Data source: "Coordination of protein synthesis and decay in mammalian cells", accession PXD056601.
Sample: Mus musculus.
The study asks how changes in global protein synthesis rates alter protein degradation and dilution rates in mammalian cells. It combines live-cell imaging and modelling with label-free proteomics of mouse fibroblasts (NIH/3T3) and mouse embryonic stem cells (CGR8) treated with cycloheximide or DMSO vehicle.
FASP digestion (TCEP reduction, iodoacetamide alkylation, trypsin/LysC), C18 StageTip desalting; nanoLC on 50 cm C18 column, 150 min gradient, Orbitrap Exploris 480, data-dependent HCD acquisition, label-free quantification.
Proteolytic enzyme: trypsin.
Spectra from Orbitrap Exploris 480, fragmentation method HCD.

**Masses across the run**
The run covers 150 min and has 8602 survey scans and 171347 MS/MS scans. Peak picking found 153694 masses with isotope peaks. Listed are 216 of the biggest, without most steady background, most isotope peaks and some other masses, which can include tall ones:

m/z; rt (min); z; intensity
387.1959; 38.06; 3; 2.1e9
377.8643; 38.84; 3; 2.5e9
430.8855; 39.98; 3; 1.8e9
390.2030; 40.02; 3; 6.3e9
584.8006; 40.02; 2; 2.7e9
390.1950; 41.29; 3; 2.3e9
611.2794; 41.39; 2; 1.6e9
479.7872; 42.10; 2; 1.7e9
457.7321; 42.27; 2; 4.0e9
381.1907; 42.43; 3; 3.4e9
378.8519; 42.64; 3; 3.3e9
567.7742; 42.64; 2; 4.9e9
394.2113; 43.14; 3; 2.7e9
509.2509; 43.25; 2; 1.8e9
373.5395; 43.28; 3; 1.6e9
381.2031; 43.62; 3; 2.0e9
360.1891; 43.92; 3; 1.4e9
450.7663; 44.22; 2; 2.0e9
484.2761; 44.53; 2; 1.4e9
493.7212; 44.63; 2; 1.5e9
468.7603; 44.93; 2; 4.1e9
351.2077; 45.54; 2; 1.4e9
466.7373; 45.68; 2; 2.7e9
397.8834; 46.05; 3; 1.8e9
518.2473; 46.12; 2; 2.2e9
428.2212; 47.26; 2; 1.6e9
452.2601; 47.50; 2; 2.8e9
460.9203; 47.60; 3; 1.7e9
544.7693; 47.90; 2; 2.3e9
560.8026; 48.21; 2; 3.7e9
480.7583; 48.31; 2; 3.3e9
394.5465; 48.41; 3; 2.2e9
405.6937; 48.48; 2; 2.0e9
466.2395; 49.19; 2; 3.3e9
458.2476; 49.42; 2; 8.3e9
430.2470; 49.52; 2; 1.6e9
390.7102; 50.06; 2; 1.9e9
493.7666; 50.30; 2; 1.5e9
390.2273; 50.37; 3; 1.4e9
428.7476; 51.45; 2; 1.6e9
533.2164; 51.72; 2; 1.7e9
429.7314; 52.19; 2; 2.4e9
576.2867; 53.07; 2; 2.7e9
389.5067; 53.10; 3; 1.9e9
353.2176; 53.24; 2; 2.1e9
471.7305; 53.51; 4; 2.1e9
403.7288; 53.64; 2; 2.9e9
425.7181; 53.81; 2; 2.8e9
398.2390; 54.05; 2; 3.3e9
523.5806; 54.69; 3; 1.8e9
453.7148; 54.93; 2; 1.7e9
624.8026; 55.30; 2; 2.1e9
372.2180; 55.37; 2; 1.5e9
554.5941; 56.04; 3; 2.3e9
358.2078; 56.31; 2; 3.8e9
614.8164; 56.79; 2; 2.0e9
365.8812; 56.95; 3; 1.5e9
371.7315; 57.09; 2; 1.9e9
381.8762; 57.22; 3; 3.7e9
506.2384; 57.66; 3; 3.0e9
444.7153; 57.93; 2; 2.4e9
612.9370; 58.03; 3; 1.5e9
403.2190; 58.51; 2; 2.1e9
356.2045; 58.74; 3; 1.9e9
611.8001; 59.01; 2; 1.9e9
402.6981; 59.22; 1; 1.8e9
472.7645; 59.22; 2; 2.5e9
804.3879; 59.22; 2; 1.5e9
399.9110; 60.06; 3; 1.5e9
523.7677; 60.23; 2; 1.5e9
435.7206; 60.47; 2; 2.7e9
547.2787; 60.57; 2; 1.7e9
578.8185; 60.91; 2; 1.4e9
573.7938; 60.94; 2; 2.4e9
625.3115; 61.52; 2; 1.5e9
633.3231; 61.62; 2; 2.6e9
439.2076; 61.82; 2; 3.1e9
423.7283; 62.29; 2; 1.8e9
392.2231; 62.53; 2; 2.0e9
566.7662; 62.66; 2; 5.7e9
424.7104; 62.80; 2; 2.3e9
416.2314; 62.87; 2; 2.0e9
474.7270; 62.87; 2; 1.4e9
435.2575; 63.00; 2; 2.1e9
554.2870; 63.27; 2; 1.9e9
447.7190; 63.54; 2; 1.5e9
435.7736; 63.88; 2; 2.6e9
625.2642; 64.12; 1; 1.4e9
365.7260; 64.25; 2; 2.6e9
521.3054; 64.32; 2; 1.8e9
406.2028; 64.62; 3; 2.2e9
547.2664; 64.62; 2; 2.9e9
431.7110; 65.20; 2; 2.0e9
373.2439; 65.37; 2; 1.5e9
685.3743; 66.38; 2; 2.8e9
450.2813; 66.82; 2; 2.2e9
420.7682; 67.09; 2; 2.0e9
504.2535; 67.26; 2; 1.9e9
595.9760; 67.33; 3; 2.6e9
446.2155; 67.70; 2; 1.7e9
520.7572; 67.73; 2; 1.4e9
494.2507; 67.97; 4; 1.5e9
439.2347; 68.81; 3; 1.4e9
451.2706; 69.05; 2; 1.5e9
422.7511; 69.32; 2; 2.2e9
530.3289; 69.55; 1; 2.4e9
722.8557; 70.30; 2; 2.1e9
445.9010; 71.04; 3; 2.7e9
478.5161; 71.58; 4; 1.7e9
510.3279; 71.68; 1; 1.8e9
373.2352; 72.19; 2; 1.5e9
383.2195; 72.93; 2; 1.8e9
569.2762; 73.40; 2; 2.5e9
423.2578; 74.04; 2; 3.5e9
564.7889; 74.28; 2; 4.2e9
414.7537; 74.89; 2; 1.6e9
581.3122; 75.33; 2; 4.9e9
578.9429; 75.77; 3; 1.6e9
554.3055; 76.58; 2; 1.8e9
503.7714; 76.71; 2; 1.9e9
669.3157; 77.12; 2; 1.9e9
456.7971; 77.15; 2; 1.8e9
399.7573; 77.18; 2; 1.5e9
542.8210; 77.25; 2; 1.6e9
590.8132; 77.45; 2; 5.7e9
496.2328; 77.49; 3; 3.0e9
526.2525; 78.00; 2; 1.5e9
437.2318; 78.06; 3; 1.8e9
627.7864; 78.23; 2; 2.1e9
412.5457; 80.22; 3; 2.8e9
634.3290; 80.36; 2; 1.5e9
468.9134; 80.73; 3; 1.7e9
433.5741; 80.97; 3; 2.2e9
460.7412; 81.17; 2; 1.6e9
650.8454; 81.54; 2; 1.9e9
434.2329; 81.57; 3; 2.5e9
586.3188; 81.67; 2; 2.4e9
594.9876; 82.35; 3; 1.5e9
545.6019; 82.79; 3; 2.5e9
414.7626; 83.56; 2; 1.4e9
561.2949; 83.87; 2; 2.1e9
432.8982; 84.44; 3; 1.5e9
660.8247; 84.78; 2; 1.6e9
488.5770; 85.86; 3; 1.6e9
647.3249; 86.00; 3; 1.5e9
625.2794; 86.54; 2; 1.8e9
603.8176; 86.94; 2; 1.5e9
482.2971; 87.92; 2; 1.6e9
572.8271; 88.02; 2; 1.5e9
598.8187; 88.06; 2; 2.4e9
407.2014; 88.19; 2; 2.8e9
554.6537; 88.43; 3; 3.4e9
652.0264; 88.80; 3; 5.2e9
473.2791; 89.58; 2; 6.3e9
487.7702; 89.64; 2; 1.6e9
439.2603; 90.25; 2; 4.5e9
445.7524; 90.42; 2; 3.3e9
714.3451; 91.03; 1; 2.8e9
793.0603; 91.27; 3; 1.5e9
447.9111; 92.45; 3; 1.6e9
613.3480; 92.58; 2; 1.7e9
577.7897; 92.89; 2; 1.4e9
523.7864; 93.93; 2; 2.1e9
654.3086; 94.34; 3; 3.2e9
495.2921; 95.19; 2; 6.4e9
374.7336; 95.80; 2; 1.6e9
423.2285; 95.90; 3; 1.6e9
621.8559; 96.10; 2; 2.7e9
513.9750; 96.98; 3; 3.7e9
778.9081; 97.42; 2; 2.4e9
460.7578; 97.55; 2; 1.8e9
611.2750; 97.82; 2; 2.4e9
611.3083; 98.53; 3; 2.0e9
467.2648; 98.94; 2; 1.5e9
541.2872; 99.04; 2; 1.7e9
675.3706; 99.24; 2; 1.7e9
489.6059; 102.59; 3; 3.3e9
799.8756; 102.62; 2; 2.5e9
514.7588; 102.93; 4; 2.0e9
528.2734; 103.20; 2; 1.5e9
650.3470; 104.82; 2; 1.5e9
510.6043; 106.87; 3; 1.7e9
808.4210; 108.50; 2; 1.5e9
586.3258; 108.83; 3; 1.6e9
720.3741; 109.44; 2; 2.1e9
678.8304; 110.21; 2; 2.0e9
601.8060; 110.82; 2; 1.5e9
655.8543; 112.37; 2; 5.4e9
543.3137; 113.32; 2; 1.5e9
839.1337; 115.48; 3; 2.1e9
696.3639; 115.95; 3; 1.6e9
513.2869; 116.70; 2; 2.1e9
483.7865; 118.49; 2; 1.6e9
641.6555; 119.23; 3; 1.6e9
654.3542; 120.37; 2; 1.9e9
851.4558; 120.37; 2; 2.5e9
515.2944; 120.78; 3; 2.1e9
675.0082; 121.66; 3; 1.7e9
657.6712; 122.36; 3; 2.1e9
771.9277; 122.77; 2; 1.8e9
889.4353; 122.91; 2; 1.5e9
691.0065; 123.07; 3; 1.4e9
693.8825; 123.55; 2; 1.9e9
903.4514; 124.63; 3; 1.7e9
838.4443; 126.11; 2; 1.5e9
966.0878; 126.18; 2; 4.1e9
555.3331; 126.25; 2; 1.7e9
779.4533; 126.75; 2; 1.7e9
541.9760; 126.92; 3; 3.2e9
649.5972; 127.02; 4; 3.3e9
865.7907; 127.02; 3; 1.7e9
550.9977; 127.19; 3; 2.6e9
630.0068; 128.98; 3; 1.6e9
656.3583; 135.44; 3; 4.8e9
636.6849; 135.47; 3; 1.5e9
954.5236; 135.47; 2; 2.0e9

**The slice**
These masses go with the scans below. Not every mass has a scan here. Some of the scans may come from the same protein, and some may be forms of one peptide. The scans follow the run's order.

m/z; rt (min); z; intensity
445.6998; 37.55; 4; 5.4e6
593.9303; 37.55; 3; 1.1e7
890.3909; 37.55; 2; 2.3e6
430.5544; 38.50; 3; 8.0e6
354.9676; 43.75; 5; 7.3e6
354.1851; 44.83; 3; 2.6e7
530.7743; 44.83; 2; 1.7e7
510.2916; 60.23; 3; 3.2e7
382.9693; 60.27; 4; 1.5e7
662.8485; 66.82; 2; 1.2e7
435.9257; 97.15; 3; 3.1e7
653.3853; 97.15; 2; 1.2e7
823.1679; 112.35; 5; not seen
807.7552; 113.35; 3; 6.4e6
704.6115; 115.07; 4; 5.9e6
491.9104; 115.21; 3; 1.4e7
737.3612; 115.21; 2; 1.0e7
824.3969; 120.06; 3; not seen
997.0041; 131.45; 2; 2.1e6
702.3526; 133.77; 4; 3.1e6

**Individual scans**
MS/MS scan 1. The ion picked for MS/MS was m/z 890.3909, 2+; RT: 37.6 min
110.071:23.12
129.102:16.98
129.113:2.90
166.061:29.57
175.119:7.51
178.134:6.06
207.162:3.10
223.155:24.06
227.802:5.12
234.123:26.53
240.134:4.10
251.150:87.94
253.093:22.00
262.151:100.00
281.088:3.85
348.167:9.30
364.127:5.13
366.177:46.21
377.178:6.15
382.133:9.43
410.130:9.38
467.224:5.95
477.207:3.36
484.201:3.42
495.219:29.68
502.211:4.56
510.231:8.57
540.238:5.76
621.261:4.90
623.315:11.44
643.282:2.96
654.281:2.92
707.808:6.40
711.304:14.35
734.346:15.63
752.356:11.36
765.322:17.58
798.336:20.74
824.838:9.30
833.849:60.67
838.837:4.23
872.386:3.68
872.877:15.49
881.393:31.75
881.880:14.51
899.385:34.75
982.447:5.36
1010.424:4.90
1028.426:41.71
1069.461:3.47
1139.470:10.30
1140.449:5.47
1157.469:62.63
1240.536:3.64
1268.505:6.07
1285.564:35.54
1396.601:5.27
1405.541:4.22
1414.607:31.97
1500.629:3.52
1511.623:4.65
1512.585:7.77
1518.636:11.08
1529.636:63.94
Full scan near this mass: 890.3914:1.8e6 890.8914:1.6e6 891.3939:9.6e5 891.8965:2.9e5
What it could be:
1) LHDEKEETSGNYDSR [99%]
Peaks accounted for: 175.12 y1, 262.15 y2, 377.18 y3, 540.24 y4, 654.28 y5, 711.30 y6, 798.34 y7, 899.39 y8, 1028.43 y9, 1157.47 y10, 1285.56 y11, 643.28 y11++, 1414.61 y12, 707.81 y12++, 1529.64 y13, 765.32 y13++, 833.85 y14++, 251.15 b2, 366.18 b3, 495.22 b4, 623.32 b5, 752.36 b6, 881.39 b7, 982.45 b8, 1240.54 b11, 1518.64 b13, 1010.42 y9-H2O, 1140.45 y10-NH3, 1396.60 y12-H2O, 1511.62 y13-H2O, 824.84 y14-H2O++, 348.17 b3-H2O, 477.21 b4-H2O, 734.35 b6-H2O, 1500.63 b13-H2O, 223.16 a2, 467.22 a4, 881.88 p-NH3++, 253.09 HD internal, 364.13 HDE-H2O internal, 382.13 HDE internal, 502.21 DEKE internal, 510.23 HDEK internal, 110.07 imm H, 129.11 imm R

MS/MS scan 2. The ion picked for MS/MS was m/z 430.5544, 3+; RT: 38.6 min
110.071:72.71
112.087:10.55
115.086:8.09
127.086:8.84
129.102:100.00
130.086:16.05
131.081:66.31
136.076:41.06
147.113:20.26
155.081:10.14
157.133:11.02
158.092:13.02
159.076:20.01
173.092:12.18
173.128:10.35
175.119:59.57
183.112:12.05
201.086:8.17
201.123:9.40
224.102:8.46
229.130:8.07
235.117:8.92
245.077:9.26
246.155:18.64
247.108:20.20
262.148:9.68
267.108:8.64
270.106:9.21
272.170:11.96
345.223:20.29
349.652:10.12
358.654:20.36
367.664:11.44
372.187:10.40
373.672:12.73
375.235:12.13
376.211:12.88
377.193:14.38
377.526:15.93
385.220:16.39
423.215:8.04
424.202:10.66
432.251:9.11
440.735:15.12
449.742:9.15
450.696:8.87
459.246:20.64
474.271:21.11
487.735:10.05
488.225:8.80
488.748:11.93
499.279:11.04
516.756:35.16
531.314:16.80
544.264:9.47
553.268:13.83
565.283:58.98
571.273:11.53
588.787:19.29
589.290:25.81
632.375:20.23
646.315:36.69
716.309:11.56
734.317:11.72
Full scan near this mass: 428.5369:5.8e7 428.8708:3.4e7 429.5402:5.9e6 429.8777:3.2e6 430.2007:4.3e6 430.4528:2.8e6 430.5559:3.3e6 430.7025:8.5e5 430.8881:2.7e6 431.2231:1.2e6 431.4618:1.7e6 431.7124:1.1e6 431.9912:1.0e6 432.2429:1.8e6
What it could be:
1) LAEDSDKMKPR [90%]
Peaks accounted for: 175.12 y1, 272.17 y2, 488.75 y8++, 553.27 y9++, 588.79 y10++, 158.09 y1-NH3, 544.26 y9-H2O++, 157.13 a2, 112.09 imm R-NH3
Further peaks fit a co-eluting peptide: HPSHSTSPSGPGDEVAR/4 at m/z 430.20, with 235.12 b2, 246.16 y2, 345.22 y3, 589.29 y5, 646.32 y6, 734.32 b7

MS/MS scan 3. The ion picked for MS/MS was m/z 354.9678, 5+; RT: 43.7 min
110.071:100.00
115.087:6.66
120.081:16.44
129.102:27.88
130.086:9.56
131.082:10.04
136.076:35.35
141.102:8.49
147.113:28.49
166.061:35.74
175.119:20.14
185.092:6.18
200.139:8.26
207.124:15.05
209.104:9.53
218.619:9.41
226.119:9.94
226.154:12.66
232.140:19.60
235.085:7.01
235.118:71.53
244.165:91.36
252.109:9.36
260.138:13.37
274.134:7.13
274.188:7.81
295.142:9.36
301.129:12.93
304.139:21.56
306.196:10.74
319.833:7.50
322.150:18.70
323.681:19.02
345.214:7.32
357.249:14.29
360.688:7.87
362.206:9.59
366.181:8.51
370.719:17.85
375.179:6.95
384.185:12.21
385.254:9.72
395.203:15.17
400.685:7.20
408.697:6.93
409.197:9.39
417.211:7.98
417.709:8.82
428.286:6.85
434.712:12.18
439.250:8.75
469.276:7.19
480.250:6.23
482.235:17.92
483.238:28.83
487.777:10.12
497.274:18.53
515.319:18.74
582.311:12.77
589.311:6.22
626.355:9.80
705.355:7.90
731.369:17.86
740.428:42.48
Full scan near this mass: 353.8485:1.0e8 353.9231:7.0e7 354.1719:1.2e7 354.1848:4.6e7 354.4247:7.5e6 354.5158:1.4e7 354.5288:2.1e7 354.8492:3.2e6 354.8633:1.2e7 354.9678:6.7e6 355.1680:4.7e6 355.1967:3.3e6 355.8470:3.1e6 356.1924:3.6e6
What it could be:
1) LAHSAEMYHYQHQR [65%]
2) anything else [35%]
Peaks accounted for: 175.12 y1, 731.37 y5, 366.18 y5++, 434.71 y6++, 480.25 b5, 110.07 imm H, 136.08 imm Y
Further peaks fit a co-eluting peptide: SPHPQSALPK/3 at m/z 354.53, with 147.11 y1, 185.09 b2, 244.17 y2, 322.15 b3, 357.25 y3, 428.29 y4, 515.32 y5, 740.43 y7

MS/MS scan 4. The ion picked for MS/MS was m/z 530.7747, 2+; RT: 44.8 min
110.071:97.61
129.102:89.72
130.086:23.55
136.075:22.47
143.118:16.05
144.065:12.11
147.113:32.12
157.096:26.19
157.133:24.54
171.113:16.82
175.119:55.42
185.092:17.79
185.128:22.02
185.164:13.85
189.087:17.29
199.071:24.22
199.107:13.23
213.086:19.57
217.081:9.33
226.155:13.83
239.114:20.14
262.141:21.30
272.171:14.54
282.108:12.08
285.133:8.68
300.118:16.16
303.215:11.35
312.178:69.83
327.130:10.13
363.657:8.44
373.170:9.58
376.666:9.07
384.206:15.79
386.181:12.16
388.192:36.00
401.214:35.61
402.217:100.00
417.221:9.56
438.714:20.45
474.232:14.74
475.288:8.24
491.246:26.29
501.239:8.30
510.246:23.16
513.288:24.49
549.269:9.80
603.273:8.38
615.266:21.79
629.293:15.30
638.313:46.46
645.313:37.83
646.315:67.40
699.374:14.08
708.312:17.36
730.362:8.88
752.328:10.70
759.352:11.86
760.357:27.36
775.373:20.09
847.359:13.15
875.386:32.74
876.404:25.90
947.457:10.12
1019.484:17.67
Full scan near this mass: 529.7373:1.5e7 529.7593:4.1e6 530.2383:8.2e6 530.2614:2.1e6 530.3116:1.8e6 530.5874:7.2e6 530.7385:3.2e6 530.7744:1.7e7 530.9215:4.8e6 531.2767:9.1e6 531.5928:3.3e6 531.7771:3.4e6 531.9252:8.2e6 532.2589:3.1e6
What it could be:
1) LATHFTQDK [99%]
Peaks accounted for: 147.11 y1, 262.14 y2, 491.25 y4, 638.31 y5, 775.37 y6, 388.19 y6++, 438.71 y7++, 947.46 y8, 474.23 y8++, 185.13 b2, 129.10 y1-H2O, 130.09 y1-NH3, 373.17 y3-NH3, 157.13 a2, 386.18 THF internal, 110.07 imm H
Further peaks fit a co-eluting peptide: SPDNPMNQR/2 at m/z 529.74, with 175.12 y1, 185.09 b2, 300.12 b3, 417.22 y3, 645.31 y5, 759.35 y6

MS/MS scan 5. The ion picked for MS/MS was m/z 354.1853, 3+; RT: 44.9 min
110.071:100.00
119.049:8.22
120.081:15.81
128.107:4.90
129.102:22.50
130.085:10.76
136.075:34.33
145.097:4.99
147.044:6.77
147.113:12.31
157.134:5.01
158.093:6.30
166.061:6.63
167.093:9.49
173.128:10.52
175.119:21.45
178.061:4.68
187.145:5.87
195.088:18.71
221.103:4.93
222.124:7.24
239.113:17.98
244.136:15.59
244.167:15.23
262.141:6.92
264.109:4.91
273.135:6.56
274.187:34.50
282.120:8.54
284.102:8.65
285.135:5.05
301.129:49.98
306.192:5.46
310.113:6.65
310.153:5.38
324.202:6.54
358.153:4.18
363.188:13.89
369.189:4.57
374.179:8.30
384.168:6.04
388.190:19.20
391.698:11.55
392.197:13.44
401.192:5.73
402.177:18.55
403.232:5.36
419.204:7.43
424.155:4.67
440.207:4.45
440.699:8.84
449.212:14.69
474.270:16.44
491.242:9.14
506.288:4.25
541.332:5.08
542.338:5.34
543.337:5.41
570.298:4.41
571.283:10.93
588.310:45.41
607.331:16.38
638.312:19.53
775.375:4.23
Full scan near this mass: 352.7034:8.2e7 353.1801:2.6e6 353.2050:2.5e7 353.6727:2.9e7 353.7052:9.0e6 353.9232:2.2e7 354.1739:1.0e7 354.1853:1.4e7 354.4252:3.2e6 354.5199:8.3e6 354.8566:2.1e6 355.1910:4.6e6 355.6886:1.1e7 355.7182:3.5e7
Same neutral mass as scan 4, at another charge and at about the same time. Recurring here: that scan's y1, y2, y4, y5, y6 and y6++.
What it could be:
1) LATHFTQDK [98%]
Peaks accounted for: 147.11 y1, 262.14 y2, 491.24 y4, 638.31 y5, 775.38 y6, 388.19 y6++, 570.30 b5, 129.10 y1-H2O, 130.09 y1-NH3, 391.70 b7-NH3++, 449.21 b8-NH3++, 157.13 a2, 310.15 ATH internal, 110.07 imm H, 120.08 imm F

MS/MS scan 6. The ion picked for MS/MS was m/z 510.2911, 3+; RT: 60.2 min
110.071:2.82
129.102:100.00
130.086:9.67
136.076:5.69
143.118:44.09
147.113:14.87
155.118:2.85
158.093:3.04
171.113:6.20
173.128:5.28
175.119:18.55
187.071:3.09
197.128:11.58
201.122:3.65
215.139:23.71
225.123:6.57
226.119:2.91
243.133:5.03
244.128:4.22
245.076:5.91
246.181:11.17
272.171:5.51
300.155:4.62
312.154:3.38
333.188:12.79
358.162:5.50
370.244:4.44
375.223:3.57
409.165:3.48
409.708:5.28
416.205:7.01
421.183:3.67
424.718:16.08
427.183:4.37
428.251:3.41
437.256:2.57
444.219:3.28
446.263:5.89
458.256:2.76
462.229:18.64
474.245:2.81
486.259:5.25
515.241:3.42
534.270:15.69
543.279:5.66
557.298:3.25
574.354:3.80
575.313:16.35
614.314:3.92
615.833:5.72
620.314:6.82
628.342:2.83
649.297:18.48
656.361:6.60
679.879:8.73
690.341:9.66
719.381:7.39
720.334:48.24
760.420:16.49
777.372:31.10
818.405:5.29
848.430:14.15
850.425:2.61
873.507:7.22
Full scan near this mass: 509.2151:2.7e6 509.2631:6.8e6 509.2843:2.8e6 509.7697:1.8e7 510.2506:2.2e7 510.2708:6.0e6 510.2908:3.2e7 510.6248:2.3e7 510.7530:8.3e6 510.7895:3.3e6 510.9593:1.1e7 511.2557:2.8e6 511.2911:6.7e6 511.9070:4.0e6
What it could be:
1) AVKDELLGEKAEVK [99%]
Peaks accounted for: 147.11 y1, 246.18 y2, 375.22 y3, 446.26 y4, 574.35 y5, 760.42 y7, 873.51 y8, 437.26 y8++, 615.83 y11++, 679.88 y12++, 171.11 b2, 543.28 b5, 656.36 b6, 129.10 y1-H2O, 130.09 y1-NH3, 428.25 y4-H2O, 143.12 a2, 300.16 LGE internal, 358.16 DEL internal, 486.26 KDEL internal

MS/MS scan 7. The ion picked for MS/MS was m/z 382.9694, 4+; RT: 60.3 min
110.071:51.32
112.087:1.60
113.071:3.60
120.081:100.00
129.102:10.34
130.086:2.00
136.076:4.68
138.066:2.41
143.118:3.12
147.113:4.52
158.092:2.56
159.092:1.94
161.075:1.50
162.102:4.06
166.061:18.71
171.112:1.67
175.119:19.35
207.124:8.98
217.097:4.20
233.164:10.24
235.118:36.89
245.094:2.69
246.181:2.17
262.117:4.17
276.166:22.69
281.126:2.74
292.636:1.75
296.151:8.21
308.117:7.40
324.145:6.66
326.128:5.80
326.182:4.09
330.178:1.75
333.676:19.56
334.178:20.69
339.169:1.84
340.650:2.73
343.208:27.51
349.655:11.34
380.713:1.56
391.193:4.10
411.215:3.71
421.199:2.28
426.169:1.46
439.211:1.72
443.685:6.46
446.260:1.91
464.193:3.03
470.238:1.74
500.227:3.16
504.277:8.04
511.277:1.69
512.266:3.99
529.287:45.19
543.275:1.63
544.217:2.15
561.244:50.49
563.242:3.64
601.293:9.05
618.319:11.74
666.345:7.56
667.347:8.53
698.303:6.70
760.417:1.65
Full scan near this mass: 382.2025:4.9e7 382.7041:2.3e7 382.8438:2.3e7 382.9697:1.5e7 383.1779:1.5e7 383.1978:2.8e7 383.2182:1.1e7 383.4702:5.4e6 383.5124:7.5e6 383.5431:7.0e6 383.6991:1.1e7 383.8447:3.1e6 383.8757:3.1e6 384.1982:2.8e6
Same neutral mass as scan 6, in a different charge state and at about the same time. The peaks in common include that scan's b2, b5, y1, y2, y4 and y7.
What it could be:
1) AVKDELLGEKAEVK [90%]
Peaks accounted for: 147.11 y1, 246.18 y2, 446.26 y4, 760.42 y7, 380.71 y7++, 171.11 b2, 543.28 b5, 129.10 y1-H2O, 130.09 y1-NH3, 143.12 a2

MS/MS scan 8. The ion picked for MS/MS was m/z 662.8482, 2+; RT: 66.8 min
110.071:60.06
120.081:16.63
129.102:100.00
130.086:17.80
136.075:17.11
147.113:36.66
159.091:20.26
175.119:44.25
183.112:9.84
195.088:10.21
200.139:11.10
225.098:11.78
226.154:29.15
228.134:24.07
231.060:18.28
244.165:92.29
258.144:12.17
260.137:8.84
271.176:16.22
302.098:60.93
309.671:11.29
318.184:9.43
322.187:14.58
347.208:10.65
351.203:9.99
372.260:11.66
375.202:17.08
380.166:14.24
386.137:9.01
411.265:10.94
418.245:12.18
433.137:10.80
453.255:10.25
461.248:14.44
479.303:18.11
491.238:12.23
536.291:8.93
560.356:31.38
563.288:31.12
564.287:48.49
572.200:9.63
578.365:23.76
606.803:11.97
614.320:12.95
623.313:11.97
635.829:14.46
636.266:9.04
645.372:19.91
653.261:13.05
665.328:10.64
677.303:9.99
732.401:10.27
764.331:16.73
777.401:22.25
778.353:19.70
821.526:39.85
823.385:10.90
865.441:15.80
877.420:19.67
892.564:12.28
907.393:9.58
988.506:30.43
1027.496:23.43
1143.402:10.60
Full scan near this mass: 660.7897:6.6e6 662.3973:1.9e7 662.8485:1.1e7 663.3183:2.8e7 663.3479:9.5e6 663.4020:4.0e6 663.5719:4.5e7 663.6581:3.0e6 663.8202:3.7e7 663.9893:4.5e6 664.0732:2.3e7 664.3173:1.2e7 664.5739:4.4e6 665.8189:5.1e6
What it could be:
1) DDAMAPGPVKVPK [98%]
Peaks accounted for: 147.11 y1, 244.17 y2, 821.53 y8, 411.27 y8++, 892.56 y9, 231.06 b2, 302.10 b3, 433.14 b4, 129.10 y1-H2O, 130.09 y1-NH3, 226.15 y2-H2O, 351.20 PGPV internal, 578.37 PGPVKV internal
Further peaks fit a co-eluting peptide: LAHGGQVNLDMEDHRDEDFVKPK/4 at m/z 663.32, with 322.19 b3, 372.26 y3, 564.29 b6, 777.40 b8

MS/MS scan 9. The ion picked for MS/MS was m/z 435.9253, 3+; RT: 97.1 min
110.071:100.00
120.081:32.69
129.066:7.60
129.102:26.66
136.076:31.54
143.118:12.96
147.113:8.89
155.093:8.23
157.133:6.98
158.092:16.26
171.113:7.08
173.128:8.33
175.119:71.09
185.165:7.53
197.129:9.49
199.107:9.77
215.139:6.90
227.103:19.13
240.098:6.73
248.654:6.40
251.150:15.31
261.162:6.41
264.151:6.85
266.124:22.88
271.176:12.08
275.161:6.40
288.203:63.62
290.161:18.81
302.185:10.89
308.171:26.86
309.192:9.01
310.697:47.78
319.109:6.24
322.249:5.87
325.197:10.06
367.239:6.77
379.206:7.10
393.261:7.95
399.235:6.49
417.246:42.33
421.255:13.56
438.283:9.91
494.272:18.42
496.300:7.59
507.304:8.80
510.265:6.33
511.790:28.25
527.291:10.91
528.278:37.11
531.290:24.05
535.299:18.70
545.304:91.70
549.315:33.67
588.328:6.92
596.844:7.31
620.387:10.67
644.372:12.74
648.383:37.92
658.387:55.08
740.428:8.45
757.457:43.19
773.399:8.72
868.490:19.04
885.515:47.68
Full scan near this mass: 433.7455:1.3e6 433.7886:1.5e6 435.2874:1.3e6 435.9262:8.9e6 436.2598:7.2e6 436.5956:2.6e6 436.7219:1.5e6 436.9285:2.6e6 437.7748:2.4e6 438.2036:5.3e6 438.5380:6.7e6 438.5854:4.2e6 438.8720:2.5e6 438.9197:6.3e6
What it could be:
1) LGLHQVLQELR [99%]
Peaks accounted for: 175.12 y1, 288.20 y2, 417.25 y3, 545.30 y4, 658.39 y5, 757.46 y6, 885.52 y7, 511.79 y8++, 596.84 y10++, 171.11 b2, 421.26 b4, 549.32 b5, 275.16 b5++, 648.38 b6, 158.09 y1-NH3, 271.18 y2-NH3, 399.24 y3-H2O, 527.29 y4-H2O, 528.28 y4-NH3, 264.15 y4-H2O++, 740.43 y6-NH3, 868.49 y7-NH3, 588.33 y10-NH3++, 143.12 a2, 393.26 a4, 620.39 a6, 251.15 LH internal, 266.12 HQ internal, 308.17 GLH internal, 379.21 LHQ internal, 110.07 imm H

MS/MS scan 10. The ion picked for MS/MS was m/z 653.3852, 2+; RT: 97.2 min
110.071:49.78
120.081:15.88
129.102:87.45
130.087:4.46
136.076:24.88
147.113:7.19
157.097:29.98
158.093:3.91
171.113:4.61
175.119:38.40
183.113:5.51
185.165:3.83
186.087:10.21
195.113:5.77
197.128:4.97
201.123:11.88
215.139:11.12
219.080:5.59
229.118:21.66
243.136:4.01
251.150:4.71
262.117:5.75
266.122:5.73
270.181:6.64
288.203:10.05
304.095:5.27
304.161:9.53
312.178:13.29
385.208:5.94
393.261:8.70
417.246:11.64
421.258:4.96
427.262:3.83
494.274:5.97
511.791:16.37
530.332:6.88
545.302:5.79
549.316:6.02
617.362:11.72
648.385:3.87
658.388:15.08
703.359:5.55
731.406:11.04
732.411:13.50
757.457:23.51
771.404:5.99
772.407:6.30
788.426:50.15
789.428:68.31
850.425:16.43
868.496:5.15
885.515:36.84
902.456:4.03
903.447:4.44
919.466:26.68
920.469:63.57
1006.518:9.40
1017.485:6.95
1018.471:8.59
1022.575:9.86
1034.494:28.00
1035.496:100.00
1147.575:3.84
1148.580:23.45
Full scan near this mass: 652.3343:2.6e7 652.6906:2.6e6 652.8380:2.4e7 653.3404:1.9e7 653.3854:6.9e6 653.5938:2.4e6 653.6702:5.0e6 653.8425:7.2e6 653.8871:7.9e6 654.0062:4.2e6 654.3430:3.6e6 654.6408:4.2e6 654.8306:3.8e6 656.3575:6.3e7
Same neutral mass as scan 9, in a different charge state and at about the same time. Shared peaks include scan 9's y1, y2, y3, y4, y5, y6, y7 and y8++.
What it could be:
1) LGLHQVLQELR [99%]
Peaks accounted for: 175.12 y1, 288.20 y2, 417.25 y3, 545.30 y4, 658.39 y5, 757.46 y6, 885.52 y7, 1022.58 y8, 511.79 y8++, 171.11 b2, 421.26 b4, 549.32 b5, 648.39 b6, 158.09 y1-NH3, 868.50 y7-NH3, 393.26 a4, 110.07 imm H
Further peaks fit a co-eluting peptide: GVIDMGNSLIER/2 at m/z 652.34, with 157.10 b2, 270.18 b3, 304.16 y2, 385.21 b4, 530.33 y4, 617.36 y5, 731.41 y6, 788.43 y7, 919.47 y8, 1034.49 y9, 1147.58 y10

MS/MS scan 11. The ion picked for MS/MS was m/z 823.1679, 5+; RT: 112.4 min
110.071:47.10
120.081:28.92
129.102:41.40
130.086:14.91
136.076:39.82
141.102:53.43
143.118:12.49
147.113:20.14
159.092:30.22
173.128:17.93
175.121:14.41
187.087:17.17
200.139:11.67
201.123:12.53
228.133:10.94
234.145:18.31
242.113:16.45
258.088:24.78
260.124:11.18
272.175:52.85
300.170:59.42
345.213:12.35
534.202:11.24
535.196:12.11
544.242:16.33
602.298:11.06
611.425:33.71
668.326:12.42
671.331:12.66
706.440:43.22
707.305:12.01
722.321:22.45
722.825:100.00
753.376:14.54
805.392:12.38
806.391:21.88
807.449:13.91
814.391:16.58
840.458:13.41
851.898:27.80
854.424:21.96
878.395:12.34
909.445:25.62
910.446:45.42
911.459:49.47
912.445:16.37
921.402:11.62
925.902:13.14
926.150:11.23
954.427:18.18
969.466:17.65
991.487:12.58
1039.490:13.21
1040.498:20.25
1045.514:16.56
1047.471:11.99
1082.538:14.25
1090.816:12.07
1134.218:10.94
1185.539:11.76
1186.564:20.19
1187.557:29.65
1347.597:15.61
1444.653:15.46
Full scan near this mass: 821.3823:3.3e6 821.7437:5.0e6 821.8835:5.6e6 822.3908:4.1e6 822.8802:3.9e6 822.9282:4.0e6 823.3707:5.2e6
What it could be:
1) LWLGDQEGSSTADRWYDEYHPEEDLQHTASDFVSK [60%]
2) anything else [40%]
Peaks accounted for: 147.11 y1, 234.15 y2, 753.38 y7, 854.42 y8, 991.49 y9, 1090.82 y28+++, 300.17 b2, 851.90 b15++, 129.10 y1-H2O, 130.09 y1-NH3, 272.18 a2, 242.11 STA-H2O internal, 260.12 STA internal, 110.07 imm H, 120.08 imm F, 136.08 imm Y, 159.09 imm W

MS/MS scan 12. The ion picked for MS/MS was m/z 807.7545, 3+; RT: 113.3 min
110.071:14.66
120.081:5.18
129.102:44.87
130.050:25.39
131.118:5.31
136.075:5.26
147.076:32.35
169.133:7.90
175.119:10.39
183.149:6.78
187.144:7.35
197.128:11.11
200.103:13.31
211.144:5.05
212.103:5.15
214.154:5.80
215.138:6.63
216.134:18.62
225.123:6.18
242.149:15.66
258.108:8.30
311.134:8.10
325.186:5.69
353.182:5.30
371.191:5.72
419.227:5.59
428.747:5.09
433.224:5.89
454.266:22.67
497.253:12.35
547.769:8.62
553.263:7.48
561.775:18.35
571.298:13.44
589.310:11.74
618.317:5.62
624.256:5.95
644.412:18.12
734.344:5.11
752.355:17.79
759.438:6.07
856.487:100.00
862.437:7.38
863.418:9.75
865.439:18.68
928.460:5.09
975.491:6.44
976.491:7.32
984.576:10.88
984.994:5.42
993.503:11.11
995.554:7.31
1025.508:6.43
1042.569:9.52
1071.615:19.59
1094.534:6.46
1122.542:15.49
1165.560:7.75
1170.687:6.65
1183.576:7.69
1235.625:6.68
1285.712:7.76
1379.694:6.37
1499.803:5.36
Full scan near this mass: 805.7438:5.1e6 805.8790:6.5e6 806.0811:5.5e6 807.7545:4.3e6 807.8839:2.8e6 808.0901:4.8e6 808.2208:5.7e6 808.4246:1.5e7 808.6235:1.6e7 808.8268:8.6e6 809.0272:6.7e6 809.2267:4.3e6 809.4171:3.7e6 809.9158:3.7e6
What it could be:
1) NPLFDHSTLSAPVPGPHSLPPLQ [90%]
Peaks accounted for: 147.08 y1, 454.27 y4, 1042.57 y10, 212.10 b2, 325.19 b3, 1025.51 b9, 1183.58 b11, 1379.69 b13, 130.05 y1-NH3, 242.15 y2-H2O, 1094.53 b10-H2O, 547.77 b10-H2O++, 1165.56 b11-H2O, 589.31 PGPHSL internal, 110.07 imm H, 120.08 imm F
Further peaks fit a co-eluting peptide: KLHDEEIQELQAQIQEQHVQIDVDVSKPDLTAALR/5 at m/z 808.22, with 175.12 y1, 644.41 y6, 752.36 b6, 759.44 y7, 856.49 y8, 865.44 b7, 984.58 y9, 993.50 b8, 1071.62 y10, 1122.54 b9, 1170.69 y11, 1235.63 b10, 1285.71 y12, 1499.80 y14

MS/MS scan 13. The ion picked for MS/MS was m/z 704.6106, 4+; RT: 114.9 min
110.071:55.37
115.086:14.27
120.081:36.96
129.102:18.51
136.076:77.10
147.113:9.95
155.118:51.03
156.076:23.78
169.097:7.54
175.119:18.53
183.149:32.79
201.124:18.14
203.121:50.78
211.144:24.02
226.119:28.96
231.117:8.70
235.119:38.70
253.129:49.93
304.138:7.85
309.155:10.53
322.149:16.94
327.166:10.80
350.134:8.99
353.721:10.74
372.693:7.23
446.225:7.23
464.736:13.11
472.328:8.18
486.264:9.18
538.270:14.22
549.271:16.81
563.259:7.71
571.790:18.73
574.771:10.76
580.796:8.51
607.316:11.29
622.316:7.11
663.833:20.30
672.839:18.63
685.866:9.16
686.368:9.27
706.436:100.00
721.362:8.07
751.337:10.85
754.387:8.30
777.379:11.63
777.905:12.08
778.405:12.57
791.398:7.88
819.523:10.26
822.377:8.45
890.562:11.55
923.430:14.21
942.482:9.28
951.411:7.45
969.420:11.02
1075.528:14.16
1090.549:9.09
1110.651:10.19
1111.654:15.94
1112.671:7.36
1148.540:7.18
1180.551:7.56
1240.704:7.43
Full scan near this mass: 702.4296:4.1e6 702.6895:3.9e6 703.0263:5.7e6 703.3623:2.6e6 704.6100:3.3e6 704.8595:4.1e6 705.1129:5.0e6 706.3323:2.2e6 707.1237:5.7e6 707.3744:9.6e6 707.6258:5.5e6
What it could be:
1) SPHPTSALHFPATPILPQTASTYFPH [99%]
Peaks accounted for: 156.08 y1, 253.13 y2, 563.26 y4, 751.34 y6, 822.38 y7, 923.43 y8, 1148.54 y10, 574.77 y10++, 322.15 b3, 791.40 b8, 464.74 b9++, 1075.53 b10, 538.27 b10++, 622.32 b12++, 672.84 b13++, 721.36 b14++, 777.91 b15++, 235.12 y2-H2O, 304.14 b3-H2O, 663.83 b13-H2O++, 309.16 PQT-H2O internal, 327.17 PQT internal, 607.32 PTSALH internal, 110.07 imm H, 120.08 imm F, 136.08 imm Y, 778.41 b15++ M+1

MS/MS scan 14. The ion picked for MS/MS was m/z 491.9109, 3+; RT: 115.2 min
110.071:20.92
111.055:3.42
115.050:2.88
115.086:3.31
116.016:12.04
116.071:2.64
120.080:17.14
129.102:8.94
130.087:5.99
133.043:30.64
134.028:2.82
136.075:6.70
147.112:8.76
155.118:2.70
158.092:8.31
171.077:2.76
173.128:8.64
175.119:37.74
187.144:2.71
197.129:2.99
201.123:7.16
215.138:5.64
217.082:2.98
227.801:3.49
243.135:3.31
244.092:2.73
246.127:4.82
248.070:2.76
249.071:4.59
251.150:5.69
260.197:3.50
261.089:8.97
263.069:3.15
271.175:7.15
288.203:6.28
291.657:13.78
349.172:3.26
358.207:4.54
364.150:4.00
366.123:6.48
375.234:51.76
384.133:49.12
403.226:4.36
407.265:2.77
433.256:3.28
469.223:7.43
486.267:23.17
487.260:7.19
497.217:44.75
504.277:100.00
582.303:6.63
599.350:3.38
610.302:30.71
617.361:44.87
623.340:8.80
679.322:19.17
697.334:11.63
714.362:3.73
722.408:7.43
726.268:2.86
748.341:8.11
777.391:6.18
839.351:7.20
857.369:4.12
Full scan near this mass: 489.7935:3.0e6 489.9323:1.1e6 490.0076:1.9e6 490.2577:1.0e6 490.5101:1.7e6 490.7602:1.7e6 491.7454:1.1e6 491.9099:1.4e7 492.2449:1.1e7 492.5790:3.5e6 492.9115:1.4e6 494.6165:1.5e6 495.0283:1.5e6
What it could be:
1) DMHLLSC[Carbamidomethyl]LESLR [99%]
Peaks accounted for: 175.12 y1, 288.20 y2, 375.23 y3, 504.28 y4, 617.36 y5, 777.39 y6, 384.13 b3, 497.22 b4, 610.30 b5, 697.33 b6, 349.17 b6++, 857.37 b7, 158.09 y1-NH3, 271.18 y2-NH3, 358.21 y3-NH3, 486.27 y4-H2O, 599.35 y5-H2O, 366.12 b3-H2O, 679.32 b6-H2O, 839.35 b7-H2O, 469.22 a4, 582.30 a5, 173.13 LS-CO internal, 201.12 LS internal, 215.14 LE-CO internal, 217.08 ES internal, 243.14 LE internal, 248.07 SC[Carbamidomethyl] internal, 251.15 HL internal, 110.07 imm H, 133.04 imm C(cam)

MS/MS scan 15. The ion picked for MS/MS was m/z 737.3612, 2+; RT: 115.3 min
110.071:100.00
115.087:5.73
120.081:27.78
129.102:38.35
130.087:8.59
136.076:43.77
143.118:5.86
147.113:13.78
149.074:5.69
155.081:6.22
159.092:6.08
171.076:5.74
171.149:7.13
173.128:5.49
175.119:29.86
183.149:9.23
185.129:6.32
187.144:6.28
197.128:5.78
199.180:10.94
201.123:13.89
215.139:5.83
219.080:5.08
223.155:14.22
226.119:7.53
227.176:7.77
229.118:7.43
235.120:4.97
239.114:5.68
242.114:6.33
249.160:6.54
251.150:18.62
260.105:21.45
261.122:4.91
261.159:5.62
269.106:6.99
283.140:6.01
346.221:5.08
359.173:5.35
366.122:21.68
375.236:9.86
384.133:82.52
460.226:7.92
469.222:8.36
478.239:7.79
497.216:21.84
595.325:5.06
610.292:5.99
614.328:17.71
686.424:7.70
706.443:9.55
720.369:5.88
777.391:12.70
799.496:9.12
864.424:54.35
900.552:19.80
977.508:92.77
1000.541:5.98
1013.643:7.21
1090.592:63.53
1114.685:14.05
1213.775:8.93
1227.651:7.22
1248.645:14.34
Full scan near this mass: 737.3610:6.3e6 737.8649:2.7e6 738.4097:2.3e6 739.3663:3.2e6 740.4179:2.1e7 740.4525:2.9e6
Same neutral mass as scan 14, at another charge and at about the same time. Recurring here: scan 14's b3, b4, y1, y3 and y6.
What it could be:
1) DMHLLSC[Carbamidomethyl]LESLR [99%]
Peaks accounted for: 175.12 y1, 375.24 y3, 777.39 y6, 864.42 y7, 977.51 y8, 1090.59 y9, 1227.65 y10, 614.33 y10++, 384.13 b3, 497.22 b4, 366.12 b3-H2O, 219.08 a2, 469.22 a4, 173.13 LS-CO internal, 199.18 LL-CO internal, 201.12 LS internal, 223.16 HL-CO internal, 227.18 LL internal, 251.15 HL internal, 269.11 MH internal, 110.07 imm H

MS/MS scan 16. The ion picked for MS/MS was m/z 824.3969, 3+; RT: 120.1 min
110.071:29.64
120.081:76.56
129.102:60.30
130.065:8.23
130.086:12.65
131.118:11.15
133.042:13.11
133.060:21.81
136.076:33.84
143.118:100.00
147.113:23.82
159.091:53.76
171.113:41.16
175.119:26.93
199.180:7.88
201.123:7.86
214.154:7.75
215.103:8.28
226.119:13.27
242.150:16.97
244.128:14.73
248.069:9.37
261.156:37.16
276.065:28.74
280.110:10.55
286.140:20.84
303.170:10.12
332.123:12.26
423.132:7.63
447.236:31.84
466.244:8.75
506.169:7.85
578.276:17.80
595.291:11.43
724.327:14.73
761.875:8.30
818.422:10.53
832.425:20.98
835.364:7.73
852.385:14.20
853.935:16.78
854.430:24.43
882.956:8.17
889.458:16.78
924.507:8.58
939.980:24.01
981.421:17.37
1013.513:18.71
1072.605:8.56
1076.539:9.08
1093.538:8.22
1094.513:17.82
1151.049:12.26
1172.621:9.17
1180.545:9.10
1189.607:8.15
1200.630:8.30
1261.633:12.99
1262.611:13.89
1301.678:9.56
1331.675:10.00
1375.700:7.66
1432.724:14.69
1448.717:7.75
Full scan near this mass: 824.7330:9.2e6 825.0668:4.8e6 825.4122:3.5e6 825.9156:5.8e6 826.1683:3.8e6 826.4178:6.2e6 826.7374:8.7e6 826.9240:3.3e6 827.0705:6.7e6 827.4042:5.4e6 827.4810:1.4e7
What it could be:
1) AVDC[Carbamidomethyl]FTAALSVRPNDYLMWNK [99%]
Peaks accounted for: 147.11 y1, 261.16 y2, 447.24 y3, 578.28 y4, 854.43 y6, 1180.55 y9, 761.88 y12++, 818.42 y13++, 853.94 y14++, 889.46 y15++, 939.98 y16++, 1013.51 y17++, 1093.54 y18++, 1151.05 y19++, 171.11 b2, 286.14 b3, 129.10 y1-H2O, 130.09 y1-NH3, 244.13 y2-NH3, 143.12 a2, 201.12 LS internal, 215.10 VD internal, 248.07 DC[Carbamidomethyl]-CO internal, 276.07 DC[Carbamidomethyl] internal, 423.13 DC[Carbamidomethyl]F internal, 120.08 imm F, 133.04 imm C(cam), 136.08 imm Y, 159.09 imm W

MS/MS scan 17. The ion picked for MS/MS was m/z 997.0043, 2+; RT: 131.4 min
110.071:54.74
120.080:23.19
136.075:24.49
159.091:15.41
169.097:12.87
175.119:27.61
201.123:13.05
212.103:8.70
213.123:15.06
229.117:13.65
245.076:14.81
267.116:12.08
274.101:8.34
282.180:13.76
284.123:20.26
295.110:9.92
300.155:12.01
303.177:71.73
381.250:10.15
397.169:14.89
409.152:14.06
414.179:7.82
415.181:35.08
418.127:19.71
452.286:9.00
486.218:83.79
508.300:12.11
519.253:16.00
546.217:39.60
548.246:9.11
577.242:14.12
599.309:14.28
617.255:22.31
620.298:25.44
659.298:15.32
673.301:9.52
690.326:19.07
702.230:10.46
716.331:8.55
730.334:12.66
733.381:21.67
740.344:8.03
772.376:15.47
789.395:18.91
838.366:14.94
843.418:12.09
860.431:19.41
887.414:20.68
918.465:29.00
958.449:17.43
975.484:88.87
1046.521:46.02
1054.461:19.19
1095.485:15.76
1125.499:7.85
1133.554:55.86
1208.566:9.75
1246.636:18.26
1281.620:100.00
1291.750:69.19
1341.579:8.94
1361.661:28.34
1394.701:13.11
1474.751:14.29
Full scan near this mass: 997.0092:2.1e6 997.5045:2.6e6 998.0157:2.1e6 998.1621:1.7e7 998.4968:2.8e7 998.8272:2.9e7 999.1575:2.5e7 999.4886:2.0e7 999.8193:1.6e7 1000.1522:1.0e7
What it could be:
1) [Acetyl]-MDEFHPFIEALLPHVR [90%]
Peaks accounted for: 175.12 y1, 508.30 y4, 1291.75 y11, 418.13 b3, 110.07 imm H, 120.08 imm F

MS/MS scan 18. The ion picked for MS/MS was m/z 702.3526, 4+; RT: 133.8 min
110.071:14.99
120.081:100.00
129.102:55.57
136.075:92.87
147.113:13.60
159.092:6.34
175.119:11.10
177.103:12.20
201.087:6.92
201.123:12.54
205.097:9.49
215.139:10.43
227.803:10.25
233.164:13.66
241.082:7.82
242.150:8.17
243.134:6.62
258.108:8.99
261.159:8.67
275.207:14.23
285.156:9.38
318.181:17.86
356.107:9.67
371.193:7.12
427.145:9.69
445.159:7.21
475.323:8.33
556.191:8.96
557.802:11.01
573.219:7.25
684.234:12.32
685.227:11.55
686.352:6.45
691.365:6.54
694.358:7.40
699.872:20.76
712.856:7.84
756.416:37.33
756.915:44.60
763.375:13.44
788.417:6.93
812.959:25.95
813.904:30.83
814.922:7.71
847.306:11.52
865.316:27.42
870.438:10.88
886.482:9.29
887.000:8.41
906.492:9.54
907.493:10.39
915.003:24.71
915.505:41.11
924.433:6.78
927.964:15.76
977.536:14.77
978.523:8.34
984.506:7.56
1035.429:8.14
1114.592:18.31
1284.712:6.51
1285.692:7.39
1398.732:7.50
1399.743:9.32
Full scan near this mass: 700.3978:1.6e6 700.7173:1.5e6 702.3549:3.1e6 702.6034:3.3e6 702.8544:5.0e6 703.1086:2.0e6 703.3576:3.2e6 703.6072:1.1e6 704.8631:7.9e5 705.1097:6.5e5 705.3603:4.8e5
What it could be:
1) QEDAEEYLGFILNGLHEEMLSLKK [99%]
Peaks accounted for: 147.11 y1, 275.21 y2, 475.32 y4, 977.54 y8, 1114.59 y9, 557.80 y9++, 1284.71 y11, 1398.73 y12, 699.87 y12++, 756.42 y13++, 812.96 y14++, 886.48 y15++, 915.00 y16++, 788.42 y20+++, 258.11 b2, 573.22 b5, 865.32 b7, 1035.43 b9, 129.10 y1-H2O, 691.37 y12-NH3++, 906.49 y16-NH3++, 241.08 b2-NH3, 356.11 b3-NH3, 427.15 b4-NH3, 556.19 b5-NH3, 684.23 b6-H2O, 685.23 b6-NH3, 847.31 b7-H2O, 177.10 GF-CO internal, 201.09 AE internal, 201.12 LS internal, 205.10 GF internal, 233.16 FI-CO internal, 261.16 FI internal, 285.16 LNG internal, 318.18 LGF internal, 445.16 EDAE internal, 110.07 imm H, 120.08 imm F, 136.08 imm Y, 756.92 y13++ M+1, 915.51 y16++ M+1, 1399.74 y12 M+1

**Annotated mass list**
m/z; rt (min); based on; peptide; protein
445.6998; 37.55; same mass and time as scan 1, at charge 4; LHDEKEETSGNYDSR; Diaph1
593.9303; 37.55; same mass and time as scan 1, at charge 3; LHDEKEETSGNYDSR; Diaph1
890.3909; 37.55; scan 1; LHDEKEETSGNYDSR; Diaph1
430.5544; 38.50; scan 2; LAEDSDKMKPR; As3mt
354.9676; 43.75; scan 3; LAHSAEMYHYQHQR (uncertain); Npdc1, if the peptide is right
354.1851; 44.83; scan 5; LATHFTQDK; Pex5
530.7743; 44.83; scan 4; LATHFTQDK; Pex5
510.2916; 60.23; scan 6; AVKDELLGEKAEVK; Nfic
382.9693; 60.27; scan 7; AVKDELLGEKAEVK; Nfic
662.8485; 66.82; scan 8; DDAMAPGPVKVPK; Diaph1
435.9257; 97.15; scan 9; LGLHQVLQELR; Diaph1
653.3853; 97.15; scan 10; LGLHQVLQELR; Diaph1
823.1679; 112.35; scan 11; LWLGDQEGSSTADRWYDEYHPEEDLQHTASDFVSK (uncertain); Pex5, if the peptide is right
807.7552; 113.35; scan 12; NPLFDHSTLSAPVPGPHSLPPLQ; Npdc1
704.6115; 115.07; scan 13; SPHPTSALHFPATPILPQTASTYFPH; Nfic
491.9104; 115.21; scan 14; DMHLLSC[Carbamidomethyl]LESLR; Diaph1
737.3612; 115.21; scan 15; DMHLLSC[Carbamidomethyl]LESLR; Diaph1
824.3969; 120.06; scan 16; AVDC[Carbamidomethyl]FTAALSVRPNDYLMWNK; Pex5
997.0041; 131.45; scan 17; [Acetyl]-MDEFHPFIEALLPHVR; a variant or close relative of Nfic
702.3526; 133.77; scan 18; QEDAEEYLGFILNGLHEEMLSLKK; Usp10

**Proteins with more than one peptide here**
- Scans 1, 8, 9, 10, 14 and 15: 4 peptides of Protein diaphanous homolog 1 (Diaph1, O08808). These scans cover residues 149-160, 189-203, 332-342 and 1223-1235 of its 1255 residues.
- Scans 4, 5 and 16: 2 peptides of Peroxisomal targeting signal 1 receptor (Pex5, O09012). These scans cover residues 20-28 and 507-527 of its 639 residues. Scan 11 may belong here too.
- Scans 6, 7, 13 and 17: 3 peptides of Nuclear factor 1 C-type (Nfic, P70255) or of its close relatives.